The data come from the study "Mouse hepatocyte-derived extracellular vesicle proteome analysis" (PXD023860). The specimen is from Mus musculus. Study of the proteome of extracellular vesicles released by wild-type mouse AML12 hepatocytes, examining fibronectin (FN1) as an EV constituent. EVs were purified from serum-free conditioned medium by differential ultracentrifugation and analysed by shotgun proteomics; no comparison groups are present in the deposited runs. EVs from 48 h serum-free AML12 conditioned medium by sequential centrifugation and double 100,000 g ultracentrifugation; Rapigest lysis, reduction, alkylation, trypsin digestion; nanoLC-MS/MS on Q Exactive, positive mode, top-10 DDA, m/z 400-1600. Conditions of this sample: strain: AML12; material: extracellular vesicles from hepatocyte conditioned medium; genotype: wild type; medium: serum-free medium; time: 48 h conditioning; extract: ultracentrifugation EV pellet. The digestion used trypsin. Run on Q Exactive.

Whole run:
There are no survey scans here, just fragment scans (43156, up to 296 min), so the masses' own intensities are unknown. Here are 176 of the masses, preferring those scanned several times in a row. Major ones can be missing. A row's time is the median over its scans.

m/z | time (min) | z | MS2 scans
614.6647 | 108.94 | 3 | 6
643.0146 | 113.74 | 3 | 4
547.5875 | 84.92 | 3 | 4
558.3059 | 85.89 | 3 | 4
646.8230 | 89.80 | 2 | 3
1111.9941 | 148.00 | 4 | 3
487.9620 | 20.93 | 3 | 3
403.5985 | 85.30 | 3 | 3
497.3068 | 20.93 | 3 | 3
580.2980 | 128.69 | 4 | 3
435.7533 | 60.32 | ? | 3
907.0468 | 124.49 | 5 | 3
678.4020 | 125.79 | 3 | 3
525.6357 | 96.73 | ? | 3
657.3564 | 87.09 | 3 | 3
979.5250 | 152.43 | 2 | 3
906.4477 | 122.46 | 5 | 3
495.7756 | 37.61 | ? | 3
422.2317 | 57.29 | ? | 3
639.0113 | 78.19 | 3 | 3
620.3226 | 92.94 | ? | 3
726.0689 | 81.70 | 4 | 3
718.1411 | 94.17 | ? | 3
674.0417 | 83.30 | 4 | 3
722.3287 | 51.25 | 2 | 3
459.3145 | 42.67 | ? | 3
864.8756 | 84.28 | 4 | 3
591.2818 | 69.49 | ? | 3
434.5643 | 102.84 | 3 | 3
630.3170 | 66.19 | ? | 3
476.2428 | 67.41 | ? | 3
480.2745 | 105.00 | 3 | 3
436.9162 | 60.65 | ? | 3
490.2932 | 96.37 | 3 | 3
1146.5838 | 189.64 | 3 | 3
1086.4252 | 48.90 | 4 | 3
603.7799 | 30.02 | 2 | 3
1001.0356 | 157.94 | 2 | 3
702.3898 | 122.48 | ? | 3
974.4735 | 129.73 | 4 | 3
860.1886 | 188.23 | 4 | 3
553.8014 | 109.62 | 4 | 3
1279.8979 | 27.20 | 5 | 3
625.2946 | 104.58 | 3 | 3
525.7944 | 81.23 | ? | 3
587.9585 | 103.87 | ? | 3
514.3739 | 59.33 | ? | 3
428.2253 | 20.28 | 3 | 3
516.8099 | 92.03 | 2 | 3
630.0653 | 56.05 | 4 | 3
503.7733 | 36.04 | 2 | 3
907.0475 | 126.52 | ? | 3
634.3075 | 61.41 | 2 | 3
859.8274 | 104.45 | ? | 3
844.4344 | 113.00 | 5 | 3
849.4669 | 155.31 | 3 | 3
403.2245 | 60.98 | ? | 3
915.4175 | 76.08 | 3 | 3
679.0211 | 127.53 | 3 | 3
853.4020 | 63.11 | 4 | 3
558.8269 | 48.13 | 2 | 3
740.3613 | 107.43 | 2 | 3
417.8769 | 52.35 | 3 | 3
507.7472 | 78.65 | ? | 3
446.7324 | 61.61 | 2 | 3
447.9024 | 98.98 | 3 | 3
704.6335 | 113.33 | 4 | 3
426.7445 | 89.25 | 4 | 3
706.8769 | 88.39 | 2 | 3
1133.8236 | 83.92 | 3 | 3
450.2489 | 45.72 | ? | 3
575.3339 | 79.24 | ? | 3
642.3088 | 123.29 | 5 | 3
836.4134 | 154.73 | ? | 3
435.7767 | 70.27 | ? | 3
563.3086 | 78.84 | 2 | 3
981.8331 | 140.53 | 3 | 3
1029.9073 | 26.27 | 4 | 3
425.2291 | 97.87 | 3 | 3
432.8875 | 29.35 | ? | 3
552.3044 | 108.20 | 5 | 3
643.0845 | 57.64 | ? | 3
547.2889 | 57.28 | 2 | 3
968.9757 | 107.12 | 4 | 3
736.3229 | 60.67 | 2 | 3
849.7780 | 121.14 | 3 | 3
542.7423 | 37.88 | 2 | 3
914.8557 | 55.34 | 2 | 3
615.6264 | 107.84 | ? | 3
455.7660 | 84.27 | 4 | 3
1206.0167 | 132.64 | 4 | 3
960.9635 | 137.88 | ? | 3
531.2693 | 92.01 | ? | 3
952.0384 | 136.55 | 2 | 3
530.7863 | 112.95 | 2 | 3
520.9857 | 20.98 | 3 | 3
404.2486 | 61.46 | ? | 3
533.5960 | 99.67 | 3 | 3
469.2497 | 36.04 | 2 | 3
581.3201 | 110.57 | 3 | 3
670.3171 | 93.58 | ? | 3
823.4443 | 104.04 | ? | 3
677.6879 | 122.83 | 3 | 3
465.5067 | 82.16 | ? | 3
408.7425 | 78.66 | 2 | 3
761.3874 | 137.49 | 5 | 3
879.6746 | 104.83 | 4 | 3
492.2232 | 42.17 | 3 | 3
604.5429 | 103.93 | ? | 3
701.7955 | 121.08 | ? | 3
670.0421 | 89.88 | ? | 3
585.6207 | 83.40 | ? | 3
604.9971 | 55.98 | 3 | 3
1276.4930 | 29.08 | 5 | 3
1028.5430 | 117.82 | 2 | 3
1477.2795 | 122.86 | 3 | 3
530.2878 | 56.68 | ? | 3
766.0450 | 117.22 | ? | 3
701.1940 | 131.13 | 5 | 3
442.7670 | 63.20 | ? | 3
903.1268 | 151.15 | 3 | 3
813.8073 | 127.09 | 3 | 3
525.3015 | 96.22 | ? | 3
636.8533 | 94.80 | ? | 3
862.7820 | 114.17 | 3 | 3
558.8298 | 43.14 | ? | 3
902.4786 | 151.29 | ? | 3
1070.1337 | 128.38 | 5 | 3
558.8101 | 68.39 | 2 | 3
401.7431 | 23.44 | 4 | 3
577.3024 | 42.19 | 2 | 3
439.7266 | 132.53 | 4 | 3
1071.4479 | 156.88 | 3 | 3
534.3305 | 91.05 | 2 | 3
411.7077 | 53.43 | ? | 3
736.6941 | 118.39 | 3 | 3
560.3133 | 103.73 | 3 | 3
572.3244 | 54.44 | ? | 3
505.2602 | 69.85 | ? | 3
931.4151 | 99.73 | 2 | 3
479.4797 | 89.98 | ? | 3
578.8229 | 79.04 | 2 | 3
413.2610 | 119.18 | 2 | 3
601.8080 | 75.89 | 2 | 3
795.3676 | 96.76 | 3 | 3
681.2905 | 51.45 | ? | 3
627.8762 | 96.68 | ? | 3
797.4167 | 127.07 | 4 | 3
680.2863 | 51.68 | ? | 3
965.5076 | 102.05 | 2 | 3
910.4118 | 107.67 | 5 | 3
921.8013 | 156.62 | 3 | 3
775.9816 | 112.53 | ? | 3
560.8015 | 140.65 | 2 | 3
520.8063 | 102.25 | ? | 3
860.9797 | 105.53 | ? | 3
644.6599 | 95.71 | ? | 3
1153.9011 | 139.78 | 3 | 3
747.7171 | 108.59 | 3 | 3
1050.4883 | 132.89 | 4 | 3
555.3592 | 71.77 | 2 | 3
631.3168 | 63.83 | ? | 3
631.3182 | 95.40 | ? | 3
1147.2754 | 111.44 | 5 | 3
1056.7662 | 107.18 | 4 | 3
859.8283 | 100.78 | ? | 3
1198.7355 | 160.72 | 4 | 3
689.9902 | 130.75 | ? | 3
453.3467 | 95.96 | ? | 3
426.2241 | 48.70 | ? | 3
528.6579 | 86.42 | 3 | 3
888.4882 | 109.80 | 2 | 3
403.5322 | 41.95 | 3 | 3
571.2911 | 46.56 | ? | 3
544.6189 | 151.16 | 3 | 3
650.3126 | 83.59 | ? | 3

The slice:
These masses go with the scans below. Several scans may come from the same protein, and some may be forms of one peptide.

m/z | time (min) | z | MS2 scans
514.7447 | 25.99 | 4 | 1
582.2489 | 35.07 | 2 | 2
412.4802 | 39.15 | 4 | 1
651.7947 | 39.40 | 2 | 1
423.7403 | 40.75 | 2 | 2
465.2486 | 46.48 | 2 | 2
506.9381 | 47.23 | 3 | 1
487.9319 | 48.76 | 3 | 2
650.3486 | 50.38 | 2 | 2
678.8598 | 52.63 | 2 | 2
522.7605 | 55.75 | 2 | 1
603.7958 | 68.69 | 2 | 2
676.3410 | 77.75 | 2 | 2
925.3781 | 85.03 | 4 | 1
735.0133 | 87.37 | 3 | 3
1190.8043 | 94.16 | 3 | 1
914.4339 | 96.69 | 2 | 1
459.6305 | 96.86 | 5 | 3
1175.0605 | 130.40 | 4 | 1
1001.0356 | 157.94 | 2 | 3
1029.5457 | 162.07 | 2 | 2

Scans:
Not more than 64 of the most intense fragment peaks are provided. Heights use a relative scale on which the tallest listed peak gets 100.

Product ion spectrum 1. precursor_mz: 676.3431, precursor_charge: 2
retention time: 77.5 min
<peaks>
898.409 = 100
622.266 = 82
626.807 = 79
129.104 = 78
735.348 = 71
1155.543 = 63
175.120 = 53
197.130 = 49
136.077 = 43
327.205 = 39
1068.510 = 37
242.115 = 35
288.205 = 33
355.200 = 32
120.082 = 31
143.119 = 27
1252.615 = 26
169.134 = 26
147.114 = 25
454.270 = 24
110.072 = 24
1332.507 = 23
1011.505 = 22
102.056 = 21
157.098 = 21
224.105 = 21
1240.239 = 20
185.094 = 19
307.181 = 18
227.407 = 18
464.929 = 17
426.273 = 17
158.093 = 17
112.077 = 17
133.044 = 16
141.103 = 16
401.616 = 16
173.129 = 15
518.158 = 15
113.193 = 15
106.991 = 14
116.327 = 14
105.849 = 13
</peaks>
Call: VPSGLYLGTC(cam)ER
Certainty: 99%
Fragment assignments: imm E at 102.056 | imm C(cam) at 133.044 | imm Y at 136.077 | PS-CO internal at 157.098 | y1-NH3 at 158.093 | a2 at 169.134 | y1 at 175.120 | PS internal at 185.094 | b2 at 197.130 | PSG-H2O internal at 224.105 | PSG internal at 242.115 | PSGL internal at 355.200 | a5 at 426.273 | b5 at 454.270 | y5 at 622.266 | y11^2 at 626.807 | y6 at 735.348 | y7 at 898.409 | y8 at 1011.505 | y9 at 1068.510 | y10 at 1155.543 | y11 at 1252.615

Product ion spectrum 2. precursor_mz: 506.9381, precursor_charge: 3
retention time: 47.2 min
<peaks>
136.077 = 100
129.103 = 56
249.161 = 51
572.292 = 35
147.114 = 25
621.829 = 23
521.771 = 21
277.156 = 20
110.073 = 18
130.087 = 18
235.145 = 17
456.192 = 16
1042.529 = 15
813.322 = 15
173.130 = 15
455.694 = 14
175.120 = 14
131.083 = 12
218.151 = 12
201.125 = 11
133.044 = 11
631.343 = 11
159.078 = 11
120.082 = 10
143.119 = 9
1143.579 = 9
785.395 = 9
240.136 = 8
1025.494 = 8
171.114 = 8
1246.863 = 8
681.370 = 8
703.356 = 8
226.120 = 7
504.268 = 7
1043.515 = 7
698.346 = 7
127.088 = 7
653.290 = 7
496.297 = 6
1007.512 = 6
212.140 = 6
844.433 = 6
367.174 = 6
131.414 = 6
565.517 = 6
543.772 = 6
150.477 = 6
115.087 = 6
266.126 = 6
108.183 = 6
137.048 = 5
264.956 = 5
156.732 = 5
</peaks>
Call: IYVTGSLSH(cam)SAQAK
Certainty: 70%
Other candidates: another sequence or form [30%]
Fragment assignments: imm H at 110.073 | y1-H2O at 129.103 | y1-NH3 at 130.087 | TG-CO internal at 131.083 | imm Y at 136.077 | y1 at 147.114 | TG internal at 159.078 | y2-NH3 at 201.125 | y2 at 218.151 | a2 at 249.161 | b2 at 277.156 | y10^2 at 521.771 | y11^2 at 572.292 | y12^2 at 621.829 | y13^2 at 703.356 | y7 at 785.395 | y10-NH3 at 1025.494 | y10 at 1042.529 | y11 at 1143.579

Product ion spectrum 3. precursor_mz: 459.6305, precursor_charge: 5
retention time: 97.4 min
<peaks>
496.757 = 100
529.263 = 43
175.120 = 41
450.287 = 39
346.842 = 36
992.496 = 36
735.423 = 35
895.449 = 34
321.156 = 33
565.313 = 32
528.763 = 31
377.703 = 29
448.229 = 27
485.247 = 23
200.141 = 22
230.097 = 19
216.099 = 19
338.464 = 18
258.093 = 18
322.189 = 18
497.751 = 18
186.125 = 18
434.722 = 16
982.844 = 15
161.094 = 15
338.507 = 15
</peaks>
Call: no confident match

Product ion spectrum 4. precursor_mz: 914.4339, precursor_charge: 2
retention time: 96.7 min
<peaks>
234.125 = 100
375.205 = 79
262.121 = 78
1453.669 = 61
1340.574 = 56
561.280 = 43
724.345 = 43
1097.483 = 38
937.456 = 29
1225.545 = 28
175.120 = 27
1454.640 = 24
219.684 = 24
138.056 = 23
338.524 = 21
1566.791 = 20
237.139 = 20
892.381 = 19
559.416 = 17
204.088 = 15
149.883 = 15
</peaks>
Call: NFILDQC(cam)NVYNSGQR
Certainty: 99%
Fragment assignments: y1 at 175.120 | a2 at 234.125 | b2 at 262.121 | b3 at 375.205 | y5 at 561.280 | y6 at 724.345 | y8 at 937.456 | y9 at 1097.483 | y10 at 1225.545 | y11 at 1340.574 | y12 at 1453.669

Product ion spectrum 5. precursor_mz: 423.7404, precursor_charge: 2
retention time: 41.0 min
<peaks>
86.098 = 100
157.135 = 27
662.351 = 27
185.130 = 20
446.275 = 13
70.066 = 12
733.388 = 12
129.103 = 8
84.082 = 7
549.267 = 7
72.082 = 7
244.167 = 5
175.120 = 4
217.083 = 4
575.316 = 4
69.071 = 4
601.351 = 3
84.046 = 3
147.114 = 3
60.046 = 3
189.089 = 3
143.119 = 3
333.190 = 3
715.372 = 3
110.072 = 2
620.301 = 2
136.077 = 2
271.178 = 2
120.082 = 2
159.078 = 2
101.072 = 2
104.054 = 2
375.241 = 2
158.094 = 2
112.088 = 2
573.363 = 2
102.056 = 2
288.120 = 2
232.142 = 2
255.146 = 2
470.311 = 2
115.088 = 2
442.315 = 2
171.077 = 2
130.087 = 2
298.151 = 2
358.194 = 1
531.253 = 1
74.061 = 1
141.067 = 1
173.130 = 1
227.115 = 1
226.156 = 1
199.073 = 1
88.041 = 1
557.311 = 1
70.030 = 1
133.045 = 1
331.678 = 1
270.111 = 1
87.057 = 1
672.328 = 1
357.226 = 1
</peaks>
Call: IASEASRL
Certainty: 99%
Fragment assignments: imm S at 60.046 | imm E-H2O at 84.046 | imm L/I at 86.098 | imm E at 102.056 | imm R-NH3 at 112.088 | AS-H2O internal at 141.067 | a2 at 157.135 | AS internal at 159.078 | b2 at 185.130 | SE-CO internal at 189.089 | SE-H2O internal at 199.073 | SE internal at 217.083 | a3 at 244.167 | ASE-H2O internal at 270.111 | y2-NH3 at 271.178 | ASE internal at 288.120 | y6^2 at 331.678 | y3-H2O at 357.226 | b7^2 at 358.194 | y3 at 375.241 | y4 at 446.275 | y5-H2O at 557.311 | y5 at 575.316 | y6 at 662.351 | b7 at 715.372 | y7 at 733.388

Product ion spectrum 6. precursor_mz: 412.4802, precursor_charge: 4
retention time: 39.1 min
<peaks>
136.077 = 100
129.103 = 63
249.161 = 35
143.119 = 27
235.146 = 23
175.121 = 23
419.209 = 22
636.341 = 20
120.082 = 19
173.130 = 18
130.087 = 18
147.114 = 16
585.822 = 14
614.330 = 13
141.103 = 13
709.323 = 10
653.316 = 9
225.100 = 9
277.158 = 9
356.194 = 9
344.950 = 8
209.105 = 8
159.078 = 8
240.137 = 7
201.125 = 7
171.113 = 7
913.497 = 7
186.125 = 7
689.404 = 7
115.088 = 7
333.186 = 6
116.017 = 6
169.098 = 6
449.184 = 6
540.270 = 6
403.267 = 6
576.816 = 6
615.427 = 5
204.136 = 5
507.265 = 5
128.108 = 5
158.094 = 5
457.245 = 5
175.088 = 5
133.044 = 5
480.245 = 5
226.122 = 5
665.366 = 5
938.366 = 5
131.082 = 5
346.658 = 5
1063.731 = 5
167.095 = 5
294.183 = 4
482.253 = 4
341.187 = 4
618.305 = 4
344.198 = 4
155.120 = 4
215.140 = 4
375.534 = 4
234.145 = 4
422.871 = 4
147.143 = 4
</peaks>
Call: IYVTGSLSHSAQAK(cam)K
Certainty: 70%
Other candidates: another sequence or form [30%]
Fragment assignments: y1-H2O at 129.103 | y1-NH3 at 130.087 | imm Y at 136.077 | y1 at 147.114 | a2 at 249.161 | b2 at 277.158 | y3 at 403.267 | y8^2 at 457.245 | y11-H2O^2 at 576.816 | y11^2 at 585.822 | y12^2 at 636.341 | y6 at 689.404 | y8 at 913.497

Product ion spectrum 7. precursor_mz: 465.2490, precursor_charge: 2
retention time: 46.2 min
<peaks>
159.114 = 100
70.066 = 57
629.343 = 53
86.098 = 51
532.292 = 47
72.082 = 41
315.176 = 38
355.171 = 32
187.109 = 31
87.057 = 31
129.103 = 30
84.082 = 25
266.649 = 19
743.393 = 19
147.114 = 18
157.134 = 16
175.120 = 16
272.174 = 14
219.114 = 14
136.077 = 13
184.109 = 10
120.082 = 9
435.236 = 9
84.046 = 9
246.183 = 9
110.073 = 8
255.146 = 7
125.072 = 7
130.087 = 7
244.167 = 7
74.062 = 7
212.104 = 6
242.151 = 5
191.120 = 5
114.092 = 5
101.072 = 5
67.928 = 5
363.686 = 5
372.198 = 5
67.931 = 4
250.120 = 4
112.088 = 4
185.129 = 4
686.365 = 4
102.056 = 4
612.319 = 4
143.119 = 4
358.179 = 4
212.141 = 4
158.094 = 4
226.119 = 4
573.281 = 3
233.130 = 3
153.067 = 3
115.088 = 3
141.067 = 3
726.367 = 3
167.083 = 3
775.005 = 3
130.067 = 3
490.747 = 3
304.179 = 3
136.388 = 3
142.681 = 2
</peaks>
Call: SVNPPYPR
Certainty: 99%
Fragment assignments: imm P at 70.066 | imm V at 72.082 | imm N at 87.057 | imm R-NH3 at 112.088 | imm Y at 136.077 | y1-NH3 at 158.094 | a2 at 159.114 | y1 at 175.120 | NP-CO internal at 184.109 | b2 at 187.109 | NP internal at 212.104 | y2-NH3 at 255.146 | y4^2 at 266.649 | y2 at 272.174 | y5^2 at 315.176 | PPY internal at 358.179 | y6-NH3^2 at 363.686 | y6^2 at 372.198 | y3 at 435.236 | y4 at 532.292 | y5-NH3 at 612.319 | y5 at 629.343 | y6-NH3 at 726.367 | y6 at 743.393

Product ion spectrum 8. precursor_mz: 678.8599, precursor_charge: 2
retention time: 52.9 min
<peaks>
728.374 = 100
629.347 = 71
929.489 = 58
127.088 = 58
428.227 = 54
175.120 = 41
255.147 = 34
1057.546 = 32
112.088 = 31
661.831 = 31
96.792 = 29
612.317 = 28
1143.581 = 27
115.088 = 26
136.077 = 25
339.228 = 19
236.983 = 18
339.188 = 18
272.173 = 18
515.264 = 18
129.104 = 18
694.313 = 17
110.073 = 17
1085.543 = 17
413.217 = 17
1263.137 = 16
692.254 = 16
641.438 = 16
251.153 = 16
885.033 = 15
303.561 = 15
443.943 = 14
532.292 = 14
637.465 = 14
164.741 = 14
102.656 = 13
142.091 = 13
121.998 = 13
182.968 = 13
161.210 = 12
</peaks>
Against scan 7, this peptide measures about 427.22 Da heavier. Recurring here: that scan's y1, y2, y4 and y5.
Call: (cam)-RVDSVNPPYPR
Certainty: 90%
Fragment assignments: imm R-NH3 at 112.088 | imm Y at 136.077 | y1 at 175.120 | y2-NH3 at 255.147 | y2 at 272.173 | b7^2 at 413.217 | b3 at 428.227 | b4 at 515.264 | y4 at 532.292 | y5-NH3 at 612.317 | y5 at 629.347 | b6 at 728.374 | y8 at 929.489 | a9 at 1057.546 | b9 at 1085.543 | y10 at 1143.581

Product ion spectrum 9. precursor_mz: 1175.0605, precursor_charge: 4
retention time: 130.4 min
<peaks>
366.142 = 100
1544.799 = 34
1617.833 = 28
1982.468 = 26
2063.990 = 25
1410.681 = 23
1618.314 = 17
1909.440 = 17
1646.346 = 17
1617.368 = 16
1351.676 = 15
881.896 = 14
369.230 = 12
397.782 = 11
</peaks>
Call: no peptide assigned

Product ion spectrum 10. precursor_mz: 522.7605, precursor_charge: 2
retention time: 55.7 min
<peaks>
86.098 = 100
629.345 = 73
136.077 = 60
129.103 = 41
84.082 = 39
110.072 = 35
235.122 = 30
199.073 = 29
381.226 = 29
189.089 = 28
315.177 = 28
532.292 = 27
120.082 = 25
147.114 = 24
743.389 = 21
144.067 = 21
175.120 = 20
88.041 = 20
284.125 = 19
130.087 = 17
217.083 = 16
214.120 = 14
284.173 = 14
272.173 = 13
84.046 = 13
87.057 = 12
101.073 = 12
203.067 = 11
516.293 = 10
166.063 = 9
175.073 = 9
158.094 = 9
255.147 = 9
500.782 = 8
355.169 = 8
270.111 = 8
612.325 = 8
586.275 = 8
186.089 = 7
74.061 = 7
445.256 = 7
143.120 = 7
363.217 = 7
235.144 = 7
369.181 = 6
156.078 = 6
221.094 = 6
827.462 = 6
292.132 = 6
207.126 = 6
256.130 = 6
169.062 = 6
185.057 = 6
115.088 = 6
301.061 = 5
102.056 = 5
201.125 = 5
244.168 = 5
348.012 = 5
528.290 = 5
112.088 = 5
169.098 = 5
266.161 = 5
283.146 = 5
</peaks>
Compared with scan 7, this peptide measures about 115.02 Da heavier. Shared peaks include that scan's y1, y2, y4, y5, y5^2 and y6.
Call: DSVNPPYPR
Certainty: 99%
Fragment assignments: imm N at 87.057 | a1 at 88.041 | imm R-NH3 at 112.088 | imm Y at 136.077 | y1-NH3 at 158.094 | a2 at 175.073 | y1 at 175.120 | b2-H2O at 185.057 | b2 at 203.067 | y2-NH3 at 255.147 | y2 at 272.173 | b3-H2O at 284.125 | y5^2 at 315.177 | y4 at 532.292 | y5 at 629.345 | y6 at 743.389

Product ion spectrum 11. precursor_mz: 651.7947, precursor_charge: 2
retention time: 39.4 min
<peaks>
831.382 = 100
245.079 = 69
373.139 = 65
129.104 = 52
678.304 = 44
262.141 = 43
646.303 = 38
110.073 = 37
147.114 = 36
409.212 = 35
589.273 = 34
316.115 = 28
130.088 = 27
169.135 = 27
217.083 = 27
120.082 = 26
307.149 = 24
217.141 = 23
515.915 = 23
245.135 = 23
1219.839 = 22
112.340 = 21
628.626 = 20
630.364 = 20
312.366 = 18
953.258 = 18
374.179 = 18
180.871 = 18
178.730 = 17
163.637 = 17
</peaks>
Call: DEAGVGGAGPGGAC(cam)K
Certainty: 99%
Fragment assignments: y1-H2O at 129.104 | y1-NH3 at 130.088 | y1 at 147.114 | a2 at 217.083 | b2 at 245.079 | y2 at 307.149 | b3 at 316.115 | b4 at 373.139 | y6 at 589.273 | y7 at 646.303 | y10 at 831.382

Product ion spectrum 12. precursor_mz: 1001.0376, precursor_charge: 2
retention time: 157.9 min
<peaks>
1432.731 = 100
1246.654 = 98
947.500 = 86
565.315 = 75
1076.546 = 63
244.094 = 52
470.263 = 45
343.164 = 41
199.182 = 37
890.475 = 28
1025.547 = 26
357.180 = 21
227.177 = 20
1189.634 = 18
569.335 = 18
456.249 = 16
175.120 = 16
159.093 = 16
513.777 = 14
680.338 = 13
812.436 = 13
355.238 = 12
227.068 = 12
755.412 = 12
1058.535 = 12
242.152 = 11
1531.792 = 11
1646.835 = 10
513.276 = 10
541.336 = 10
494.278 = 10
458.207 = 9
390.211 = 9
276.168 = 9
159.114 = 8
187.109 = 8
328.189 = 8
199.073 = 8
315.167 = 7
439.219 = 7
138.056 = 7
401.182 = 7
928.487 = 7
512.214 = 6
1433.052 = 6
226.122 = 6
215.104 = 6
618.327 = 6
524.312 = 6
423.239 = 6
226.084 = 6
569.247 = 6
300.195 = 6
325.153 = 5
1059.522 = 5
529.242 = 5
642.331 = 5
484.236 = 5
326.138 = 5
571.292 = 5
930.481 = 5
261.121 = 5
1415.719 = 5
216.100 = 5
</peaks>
Call: LIQDVWGIEGPIDAAFTR
Certainty: 99%
Fragment assignments: imm W at 159.093 | y1 at 175.120 | DV-CO internal at 187.109 | a2 at 199.182 | DV internal at 215.104 | QD-CO internal at 216.100 | b2 at 227.177 | IQ internal at 242.152 | QD internal at 244.094 | y2 at 276.168 | QDV internal at 343.164 | b3 at 355.238 | IQD internal at 357.180 | DVW internal at 401.182 | y3 at 423.239 | IQDV internal at 456.249 | DVWG internal at 458.207 | b4 at 470.263 | y4 at 494.278 | QDVW internal at 529.242 | a5 at 541.336 | y5 at 565.315 | b5 at 569.335 | y6 at 680.338 | b6 at 755.412 | b7 at 812.436 | y8 at 890.475 | y9-NH3 at 930.481 | y9 at 947.500 | y10-H2O at 1058.535 | y10-NH3 at 1059.522 | y10 at 1076.546 | y11 at 1189.634 | y12 at 1246.654 | y13-NH3 at 1415.719 | y13 at 1432.731 | y14 at 1531.792 | y15 at 1646.835

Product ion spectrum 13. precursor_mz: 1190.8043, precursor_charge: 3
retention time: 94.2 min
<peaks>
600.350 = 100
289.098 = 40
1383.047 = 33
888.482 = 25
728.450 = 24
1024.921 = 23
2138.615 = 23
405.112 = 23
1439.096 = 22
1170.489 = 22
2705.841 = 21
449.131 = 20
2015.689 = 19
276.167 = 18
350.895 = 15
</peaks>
Call: C(cam)QC(cam)DELC(cam)TYYQSC(cam)C(cam)ADYM(ox)EQC(cam)KPQVTR picked at isotope +1
Certainty: 90%
Fragment assignments: y2 at 276.167 | b2 at 289.098 | C(cam)DE internal at 405.112 | b3 at 449.131 | y5 at 600.350 | y6 at 728.450 | y7 at 888.482 | y16^2 at 1024.921 | y18^2 at 1170.489 | y22^2 at 1439.096

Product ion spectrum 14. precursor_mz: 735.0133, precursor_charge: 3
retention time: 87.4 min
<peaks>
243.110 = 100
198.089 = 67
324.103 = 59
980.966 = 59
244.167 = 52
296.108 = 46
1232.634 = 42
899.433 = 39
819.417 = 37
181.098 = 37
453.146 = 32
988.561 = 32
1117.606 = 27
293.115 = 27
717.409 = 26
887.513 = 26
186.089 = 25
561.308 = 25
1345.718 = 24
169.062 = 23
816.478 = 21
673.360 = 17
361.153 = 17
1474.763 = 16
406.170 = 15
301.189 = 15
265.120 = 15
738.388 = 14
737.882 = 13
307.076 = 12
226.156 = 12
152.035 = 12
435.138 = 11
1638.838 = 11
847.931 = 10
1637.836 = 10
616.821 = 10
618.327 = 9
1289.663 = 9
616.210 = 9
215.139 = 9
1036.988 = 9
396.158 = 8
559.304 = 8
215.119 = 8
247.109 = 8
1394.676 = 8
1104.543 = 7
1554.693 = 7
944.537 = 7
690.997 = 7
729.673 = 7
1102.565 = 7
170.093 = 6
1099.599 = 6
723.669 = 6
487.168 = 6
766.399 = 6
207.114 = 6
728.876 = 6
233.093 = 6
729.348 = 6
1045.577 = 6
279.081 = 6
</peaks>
Call: unknown

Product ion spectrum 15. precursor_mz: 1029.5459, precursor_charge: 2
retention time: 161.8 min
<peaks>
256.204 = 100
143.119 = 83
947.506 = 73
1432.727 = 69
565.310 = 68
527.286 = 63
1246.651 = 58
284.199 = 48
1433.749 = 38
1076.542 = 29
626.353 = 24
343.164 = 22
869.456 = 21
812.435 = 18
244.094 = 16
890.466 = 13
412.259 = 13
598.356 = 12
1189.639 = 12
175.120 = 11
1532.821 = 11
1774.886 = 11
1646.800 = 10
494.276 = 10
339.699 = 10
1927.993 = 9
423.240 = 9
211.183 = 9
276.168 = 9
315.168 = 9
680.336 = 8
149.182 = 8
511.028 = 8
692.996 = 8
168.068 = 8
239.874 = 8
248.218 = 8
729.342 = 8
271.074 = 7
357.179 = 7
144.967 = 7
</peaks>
Compared with scan 12, the neutral mass is about 57.02 Da heavier. Shared peaks include scan 12's y5, y6, y8, y9, y10, y11, y12 and y13. Moved by the same mass: that scan's b2 to 284.199, b3 to 412.259, b4 to 527.286, b5 to 626.353, b6 to 812.435.
Call: (cam)-LIQDVWGIEGPIDAAFTR
Certainty: 75%
Other candidates: another sequence or form [25%]
Fragment assignments: a1 at 143.119 | y1 at 175.120 | QD internal at 244.094 | a2 at 256.204 | y2 at 276.168 | b2 at 284.199 | QDV internal at 343.164 | IQD internal at 357.179 | b3 at 412.259 | y3 at 423.240 | y4 at 494.276 | b4 at 527.286 | y5 at 565.310 | a5 at 598.356 | b5 at 626.353 | y6 at 680.336 | b6 at 812.435 | b7 at 869.456 | y8 at 890.466 | y9 at 947.506 | y10 at 1076.542 | y11 at 1189.639 | y12 at 1246.651 | y13 at 1432.727 | y16 at 1774.886

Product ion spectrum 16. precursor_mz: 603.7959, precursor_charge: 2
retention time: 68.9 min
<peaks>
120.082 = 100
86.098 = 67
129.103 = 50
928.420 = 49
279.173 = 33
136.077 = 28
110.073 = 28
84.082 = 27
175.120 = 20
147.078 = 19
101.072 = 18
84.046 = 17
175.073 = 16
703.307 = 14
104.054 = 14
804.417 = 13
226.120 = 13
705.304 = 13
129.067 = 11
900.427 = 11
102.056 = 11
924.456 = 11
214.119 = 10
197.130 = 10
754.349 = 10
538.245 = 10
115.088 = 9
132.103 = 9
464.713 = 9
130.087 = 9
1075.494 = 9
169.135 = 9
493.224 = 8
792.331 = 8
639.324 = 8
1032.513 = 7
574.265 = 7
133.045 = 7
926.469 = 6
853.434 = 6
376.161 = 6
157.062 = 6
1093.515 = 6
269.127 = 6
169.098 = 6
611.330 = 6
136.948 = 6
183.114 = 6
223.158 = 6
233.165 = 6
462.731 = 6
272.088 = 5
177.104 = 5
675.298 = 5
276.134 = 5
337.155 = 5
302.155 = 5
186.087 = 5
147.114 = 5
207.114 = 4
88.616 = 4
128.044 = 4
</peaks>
Call: SSDGAREPQFI
Certainty: 98%
Fragment assignments: imm E-H2O at 84.046 | imm L/I at 86.098 | imm Q at 101.072 | imm E at 102.056 | imm F at 120.082 | GA internal at 129.067 | y1 at 132.103 | a2 at 147.078 | b2-H2O at 157.062 | b2 at 175.073 | PQ internal at 226.120 | b3-H2O at 272.088 | QF internal at 276.134 | y2 at 279.173 | b9^2 at 464.713 | b10^2 at 538.245 | b6 at 574.265 | b7 at 703.307 | a9 at 900.427 | b9 at 928.420 | y9 at 1032.513 | b10 at 1075.494

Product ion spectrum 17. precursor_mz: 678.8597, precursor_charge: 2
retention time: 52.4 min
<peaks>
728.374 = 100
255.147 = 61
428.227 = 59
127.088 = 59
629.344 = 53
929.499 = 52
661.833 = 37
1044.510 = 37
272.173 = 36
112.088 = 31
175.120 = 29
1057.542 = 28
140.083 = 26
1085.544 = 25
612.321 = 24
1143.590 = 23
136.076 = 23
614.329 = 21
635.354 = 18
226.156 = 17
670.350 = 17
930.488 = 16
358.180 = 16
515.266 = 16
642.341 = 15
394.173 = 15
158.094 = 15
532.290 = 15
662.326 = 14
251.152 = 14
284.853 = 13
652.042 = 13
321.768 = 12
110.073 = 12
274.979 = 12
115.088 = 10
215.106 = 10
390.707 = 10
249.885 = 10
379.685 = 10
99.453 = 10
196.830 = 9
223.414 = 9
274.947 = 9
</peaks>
Same precursor as scan 8. Recurring here: scan 8's b6, b9, y1, y2, y4, y5, y8 and y10.
Call: (cam)-RVDSVNPPYPR
Certainty: 90%
Fragment assignments: imm R-NH3 at 112.088 | imm Y at 136.076 | y1-NH3 at 158.094 | y1 at 175.120 | y2-NH3 at 255.147 | y2 at 272.173 | PPY internal at 358.180 | b3 at 428.227 | b4 at 515.266 | y4 at 532.290 | y5-NH3 at 612.321 | b5 at 614.329 | y5 at 629.344 | prec-NH3^2 at 670.350 | b6 at 728.374 | y8 at 929.499 | y9 at 1044.510 | a9 at 1057.542 | b9 at 1085.544 | y10 at 1143.590

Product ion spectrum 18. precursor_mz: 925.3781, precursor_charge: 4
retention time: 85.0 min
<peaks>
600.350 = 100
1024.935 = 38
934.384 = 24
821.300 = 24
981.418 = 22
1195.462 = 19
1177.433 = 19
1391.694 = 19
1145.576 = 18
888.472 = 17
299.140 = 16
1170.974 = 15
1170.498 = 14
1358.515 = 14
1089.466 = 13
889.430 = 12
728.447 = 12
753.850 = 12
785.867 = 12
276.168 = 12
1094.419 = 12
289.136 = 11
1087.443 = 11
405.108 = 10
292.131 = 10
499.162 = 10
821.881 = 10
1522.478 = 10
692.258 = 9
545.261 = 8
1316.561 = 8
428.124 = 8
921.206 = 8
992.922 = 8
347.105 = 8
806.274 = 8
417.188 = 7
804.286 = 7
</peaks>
Call: KC(cam)QC(cam)DELC(cam)TYYQSC(cam)C(cam)ADYM(ox)EQC(cam)KPQVTR picked at isotope +1
Certainty: 98%
Fragment assignments: y2 at 276.168 | b2 at 289.136 | YQ internal at 292.131 | C(cam)AD internal at 347.105 | C(cam)DE internal at 405.108 | b3 at 417.188 | y5 at 600.350 | b5 at 692.258 | y6 at 728.447 | y12^2 at 785.867 | b6-NH3 at 804.286 | b6 at 821.300 | y7 at 888.472 | b7 at 934.384 | y15^2 at 981.418 | y16-CH4SO^2 at 992.922 | y16^2 at 1024.935 | b8 at 1094.419 | y9 at 1145.576 | y18^2 at 1170.498 | b9-H2O at 1177.433 | b9 at 1195.462 | b10 at 1358.515 | y11-CH4SO at 1391.694

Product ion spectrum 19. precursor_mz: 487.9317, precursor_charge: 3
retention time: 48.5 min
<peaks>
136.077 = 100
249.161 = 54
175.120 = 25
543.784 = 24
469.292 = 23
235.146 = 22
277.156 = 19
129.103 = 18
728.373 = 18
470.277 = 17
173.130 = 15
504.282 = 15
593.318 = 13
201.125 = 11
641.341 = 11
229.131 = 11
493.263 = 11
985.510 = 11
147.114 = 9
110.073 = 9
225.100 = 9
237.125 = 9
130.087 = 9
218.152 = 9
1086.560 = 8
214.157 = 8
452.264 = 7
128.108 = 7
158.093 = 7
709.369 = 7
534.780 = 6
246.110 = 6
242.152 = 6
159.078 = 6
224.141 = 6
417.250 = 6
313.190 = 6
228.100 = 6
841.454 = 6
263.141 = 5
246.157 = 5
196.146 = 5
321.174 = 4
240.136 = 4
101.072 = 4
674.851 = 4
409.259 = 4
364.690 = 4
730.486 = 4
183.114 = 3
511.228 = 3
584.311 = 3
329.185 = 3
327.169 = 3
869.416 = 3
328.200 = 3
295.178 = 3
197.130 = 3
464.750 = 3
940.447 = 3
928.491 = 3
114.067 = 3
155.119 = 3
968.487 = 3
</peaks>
Call: IYVTGSLSHSAQAK
Certainty: 99%
Fragment assignments: imm Q at 101.072 | imm H at 110.073 | y1-H2O at 129.103 | y1-NH3 at 130.087 | imm Y at 136.077 | y1 at 147.114 | TG internal at 159.078 | y2-NH3 at 201.125 | y2 at 218.152 | SH internal at 225.100 | TGS-H2O internal at 228.100 | YV-CO internal at 235.146 | TGS internal at 246.110 | a2 at 249.161 | YV internal at 263.141 | b2 at 277.156 | y6^2 at 321.174 | y3-H2O at 328.200 | y3-NH3 at 329.185 | y7^2 at 364.690 | y4 at 417.250 | y9^2 at 464.750 | y10^2 at 493.263 | y5 at 504.282 | y11-H2O^2 at 534.780 | y11^2 at 543.784 | y12-H2O^2 at 584.311 | y12^2 at 593.318 | y6 at 641.341 | y13^2 at 674.851 | y7 at 728.373 | y8 at 841.454 | y9 at 928.491 | y10-NH3 at 968.487 | y10 at 985.510 | y11 at 1086.560

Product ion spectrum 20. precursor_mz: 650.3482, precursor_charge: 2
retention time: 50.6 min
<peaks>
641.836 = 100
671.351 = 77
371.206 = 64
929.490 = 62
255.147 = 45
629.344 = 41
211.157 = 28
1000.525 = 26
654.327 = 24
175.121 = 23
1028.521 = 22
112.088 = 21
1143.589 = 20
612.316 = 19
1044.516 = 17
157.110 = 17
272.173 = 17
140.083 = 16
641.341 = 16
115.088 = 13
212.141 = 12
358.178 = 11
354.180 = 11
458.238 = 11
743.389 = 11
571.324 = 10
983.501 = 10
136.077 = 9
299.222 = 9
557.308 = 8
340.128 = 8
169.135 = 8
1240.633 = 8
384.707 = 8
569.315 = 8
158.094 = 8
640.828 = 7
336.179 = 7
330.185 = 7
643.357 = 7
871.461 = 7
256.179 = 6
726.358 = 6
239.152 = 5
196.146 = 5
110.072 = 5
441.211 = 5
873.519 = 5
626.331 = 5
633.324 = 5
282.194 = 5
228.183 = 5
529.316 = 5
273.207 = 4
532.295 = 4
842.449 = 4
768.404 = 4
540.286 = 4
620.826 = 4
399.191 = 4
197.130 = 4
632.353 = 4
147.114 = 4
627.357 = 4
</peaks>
Against scan 17, this peptide measures about 57.02 Da lighter. Recurring here: that scan's y1, y2, y4, y5, y8, y9 and y10. Moved by the same mass: scan 17's b3 to 371.206, b4 to 458.238, b5 to 557.308, b6 to 671.351, b9 to 1028.521.
Call: RVDSVNPPYPR
Certainty: 99%
Fragment assignments: imm R-NH3 at 112.088 | imm Y at 136.077 | y1-H2O at 157.110 | y1-NH3 at 158.094 | y1 at 175.121 | a2 at 228.183 | b2-NH3 at 239.152 | y2-NH3 at 255.147 | b2 at 256.179 | y2 at 272.173 | b6^2 at 336.179 | b3-NH3 at 354.180 | PPY internal at 358.178 | b3 at 371.206 | b7^2 at 384.707 | b4-NH3 at 441.211 | b4 at 458.238 | a5 at 529.316 | y4 at 532.295 | b5-NH3 at 540.286 | b5 at 557.308 | y5-NH3 at 612.316 | y5 at 629.344 | prec-H2O^2 at 641.341 | prec-NH3^2 at 641.836 | a6 at 643.357 | b6-NH3 at 654.327 | b6 at 671.351 | y6-NH3 at 726.358 | y6 at 743.389 | b7 at 768.404 | y7 at 842.449 | y8 at 929.490 | a9 at 1000.525 | b9 at 1028.521 | y9 at 1044.516 | y10 at 1143.589

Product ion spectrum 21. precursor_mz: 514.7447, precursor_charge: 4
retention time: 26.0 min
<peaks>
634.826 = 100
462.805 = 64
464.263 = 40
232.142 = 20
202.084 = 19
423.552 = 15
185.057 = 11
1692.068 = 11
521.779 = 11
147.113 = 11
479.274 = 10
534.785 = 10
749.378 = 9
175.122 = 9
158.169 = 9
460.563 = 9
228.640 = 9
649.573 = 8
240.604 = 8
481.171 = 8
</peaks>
Call: SNEGGNTQPEDQRKPGEGR
Certainty: 90%
Fragment assignments: y1 at 175.122 | b2-NH3 at 185.057 | b2 at 202.084 | y2 at 232.142 | y11^3 at 423.552 | y8^2 at 464.263 | y9^2 at 521.779 | y11^2 at 634.826 | y13^2 at 749.378

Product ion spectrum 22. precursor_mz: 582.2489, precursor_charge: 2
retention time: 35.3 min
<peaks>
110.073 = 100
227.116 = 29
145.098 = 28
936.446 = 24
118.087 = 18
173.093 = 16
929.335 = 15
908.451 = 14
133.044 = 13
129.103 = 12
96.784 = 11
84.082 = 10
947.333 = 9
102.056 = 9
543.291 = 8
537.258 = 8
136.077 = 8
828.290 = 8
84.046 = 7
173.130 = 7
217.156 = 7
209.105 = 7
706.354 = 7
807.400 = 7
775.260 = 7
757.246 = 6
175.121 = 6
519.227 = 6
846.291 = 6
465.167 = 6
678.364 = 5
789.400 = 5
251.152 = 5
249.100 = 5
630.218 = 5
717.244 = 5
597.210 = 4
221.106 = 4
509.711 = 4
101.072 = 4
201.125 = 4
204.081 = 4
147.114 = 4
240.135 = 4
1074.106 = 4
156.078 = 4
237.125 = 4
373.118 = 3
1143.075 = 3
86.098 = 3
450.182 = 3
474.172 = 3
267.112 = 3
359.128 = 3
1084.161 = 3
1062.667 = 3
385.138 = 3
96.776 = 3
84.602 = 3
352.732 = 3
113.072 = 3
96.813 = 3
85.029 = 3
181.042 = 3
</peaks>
Call: TAC(cam)C(cam)HSETVV
Certainty: 99%
Fragment assignments: imm E-H2O at 84.046 | imm E at 102.056 | imm H at 110.073 | y1 at 118.087 | imm C(cam) at 133.044 | a2 at 145.098 | b2 at 173.093 | TV-CO internal at 173.130 | TV internal at 201.125 | y2 at 217.156 | b6^2 at 359.128 | b8-H2O^2 at 465.167 | b8^2 at 474.172 | b5 at 630.218 | b6 at 717.244 | b7-H2O at 828.290 | b7 at 846.291 | b8-H2O at 929.335 | b8 at 947.333

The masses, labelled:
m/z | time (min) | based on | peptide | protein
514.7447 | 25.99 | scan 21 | SNEGGNTQPEDQRKPGEGR | Rnf213
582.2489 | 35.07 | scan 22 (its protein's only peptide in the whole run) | TAC(cam)C(cam)HSETVV | Tgfa (rests on one peptide)
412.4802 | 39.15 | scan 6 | IYVTGSLSHSAQAK(cam)K (uncertain) | Vtn, if the peptide is right
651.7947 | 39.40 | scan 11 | DEAGVGGAGPGGAC(cam)K | Hnrnpul2
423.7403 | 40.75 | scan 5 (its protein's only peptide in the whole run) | IASEASRL | H2bc7 (or a close relative) (rests on one peptide)
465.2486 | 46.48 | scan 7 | SVNPPYPR | Vtn
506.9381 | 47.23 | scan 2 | IYVTGSLSH(cam)SAQAK (uncertain) | Vtn, if the peptide is right
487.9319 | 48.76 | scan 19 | IYVTGSLSHSAQAK | Vtn
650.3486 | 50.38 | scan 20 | RVDSVNPPYPR | Vtn
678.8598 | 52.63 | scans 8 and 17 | (cam)-RVDSVNPPYPR | Vtn
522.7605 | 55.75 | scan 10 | DSVNPPYPR | Vtn
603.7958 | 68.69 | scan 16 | SSDGAREPQFI | Vtn
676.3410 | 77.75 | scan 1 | VPSGLYLGTC(cam)ER | Hspg2
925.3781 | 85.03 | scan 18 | KC(cam)QC(cam)DELC(cam)TYYQSC(cam)C(cam)ADYM(ox)EQC(cam)KPQVTR picked at isotope +1 | Vtn
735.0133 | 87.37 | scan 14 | no label | -
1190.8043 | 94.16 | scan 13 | C(cam)QC(cam)DELC(cam)TYYQSC(cam)C(cam)ADYM(ox)EQC(cam)KPQVTR picked at isotope +1 | Vtn
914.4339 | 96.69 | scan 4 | NFILDQC(cam)NVYNSGQR | Hnrnpul2
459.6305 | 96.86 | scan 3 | no label | -
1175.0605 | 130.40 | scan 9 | no label | -
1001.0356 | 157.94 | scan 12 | LIQDVWGIEGPIDAAFTR | Vtn
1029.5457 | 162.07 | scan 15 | (cam)-LIQDVWGIEGPIDAAFTR (uncertain) | Vtn, if the peptide is right

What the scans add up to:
- Scans 4 and 11: 2 peptides of Heterogeneous nuclear ribonucleoprotein U-like protein 2 (Hnrnpul2, Q00PI9). These scans cover residues 44-58 and 530-544 of its 745 residues.
- Scans 7, 8, 10, 12, 13, 16, 17, 18, 19 and 20: 8 peptides of Vitronectin (Vtn, P29788). These scans cover residues 37-64, 194-211, 324-334, 353-366 and 454-464 of its 478 residues. Scans 2, 6 and 15 may belong here too.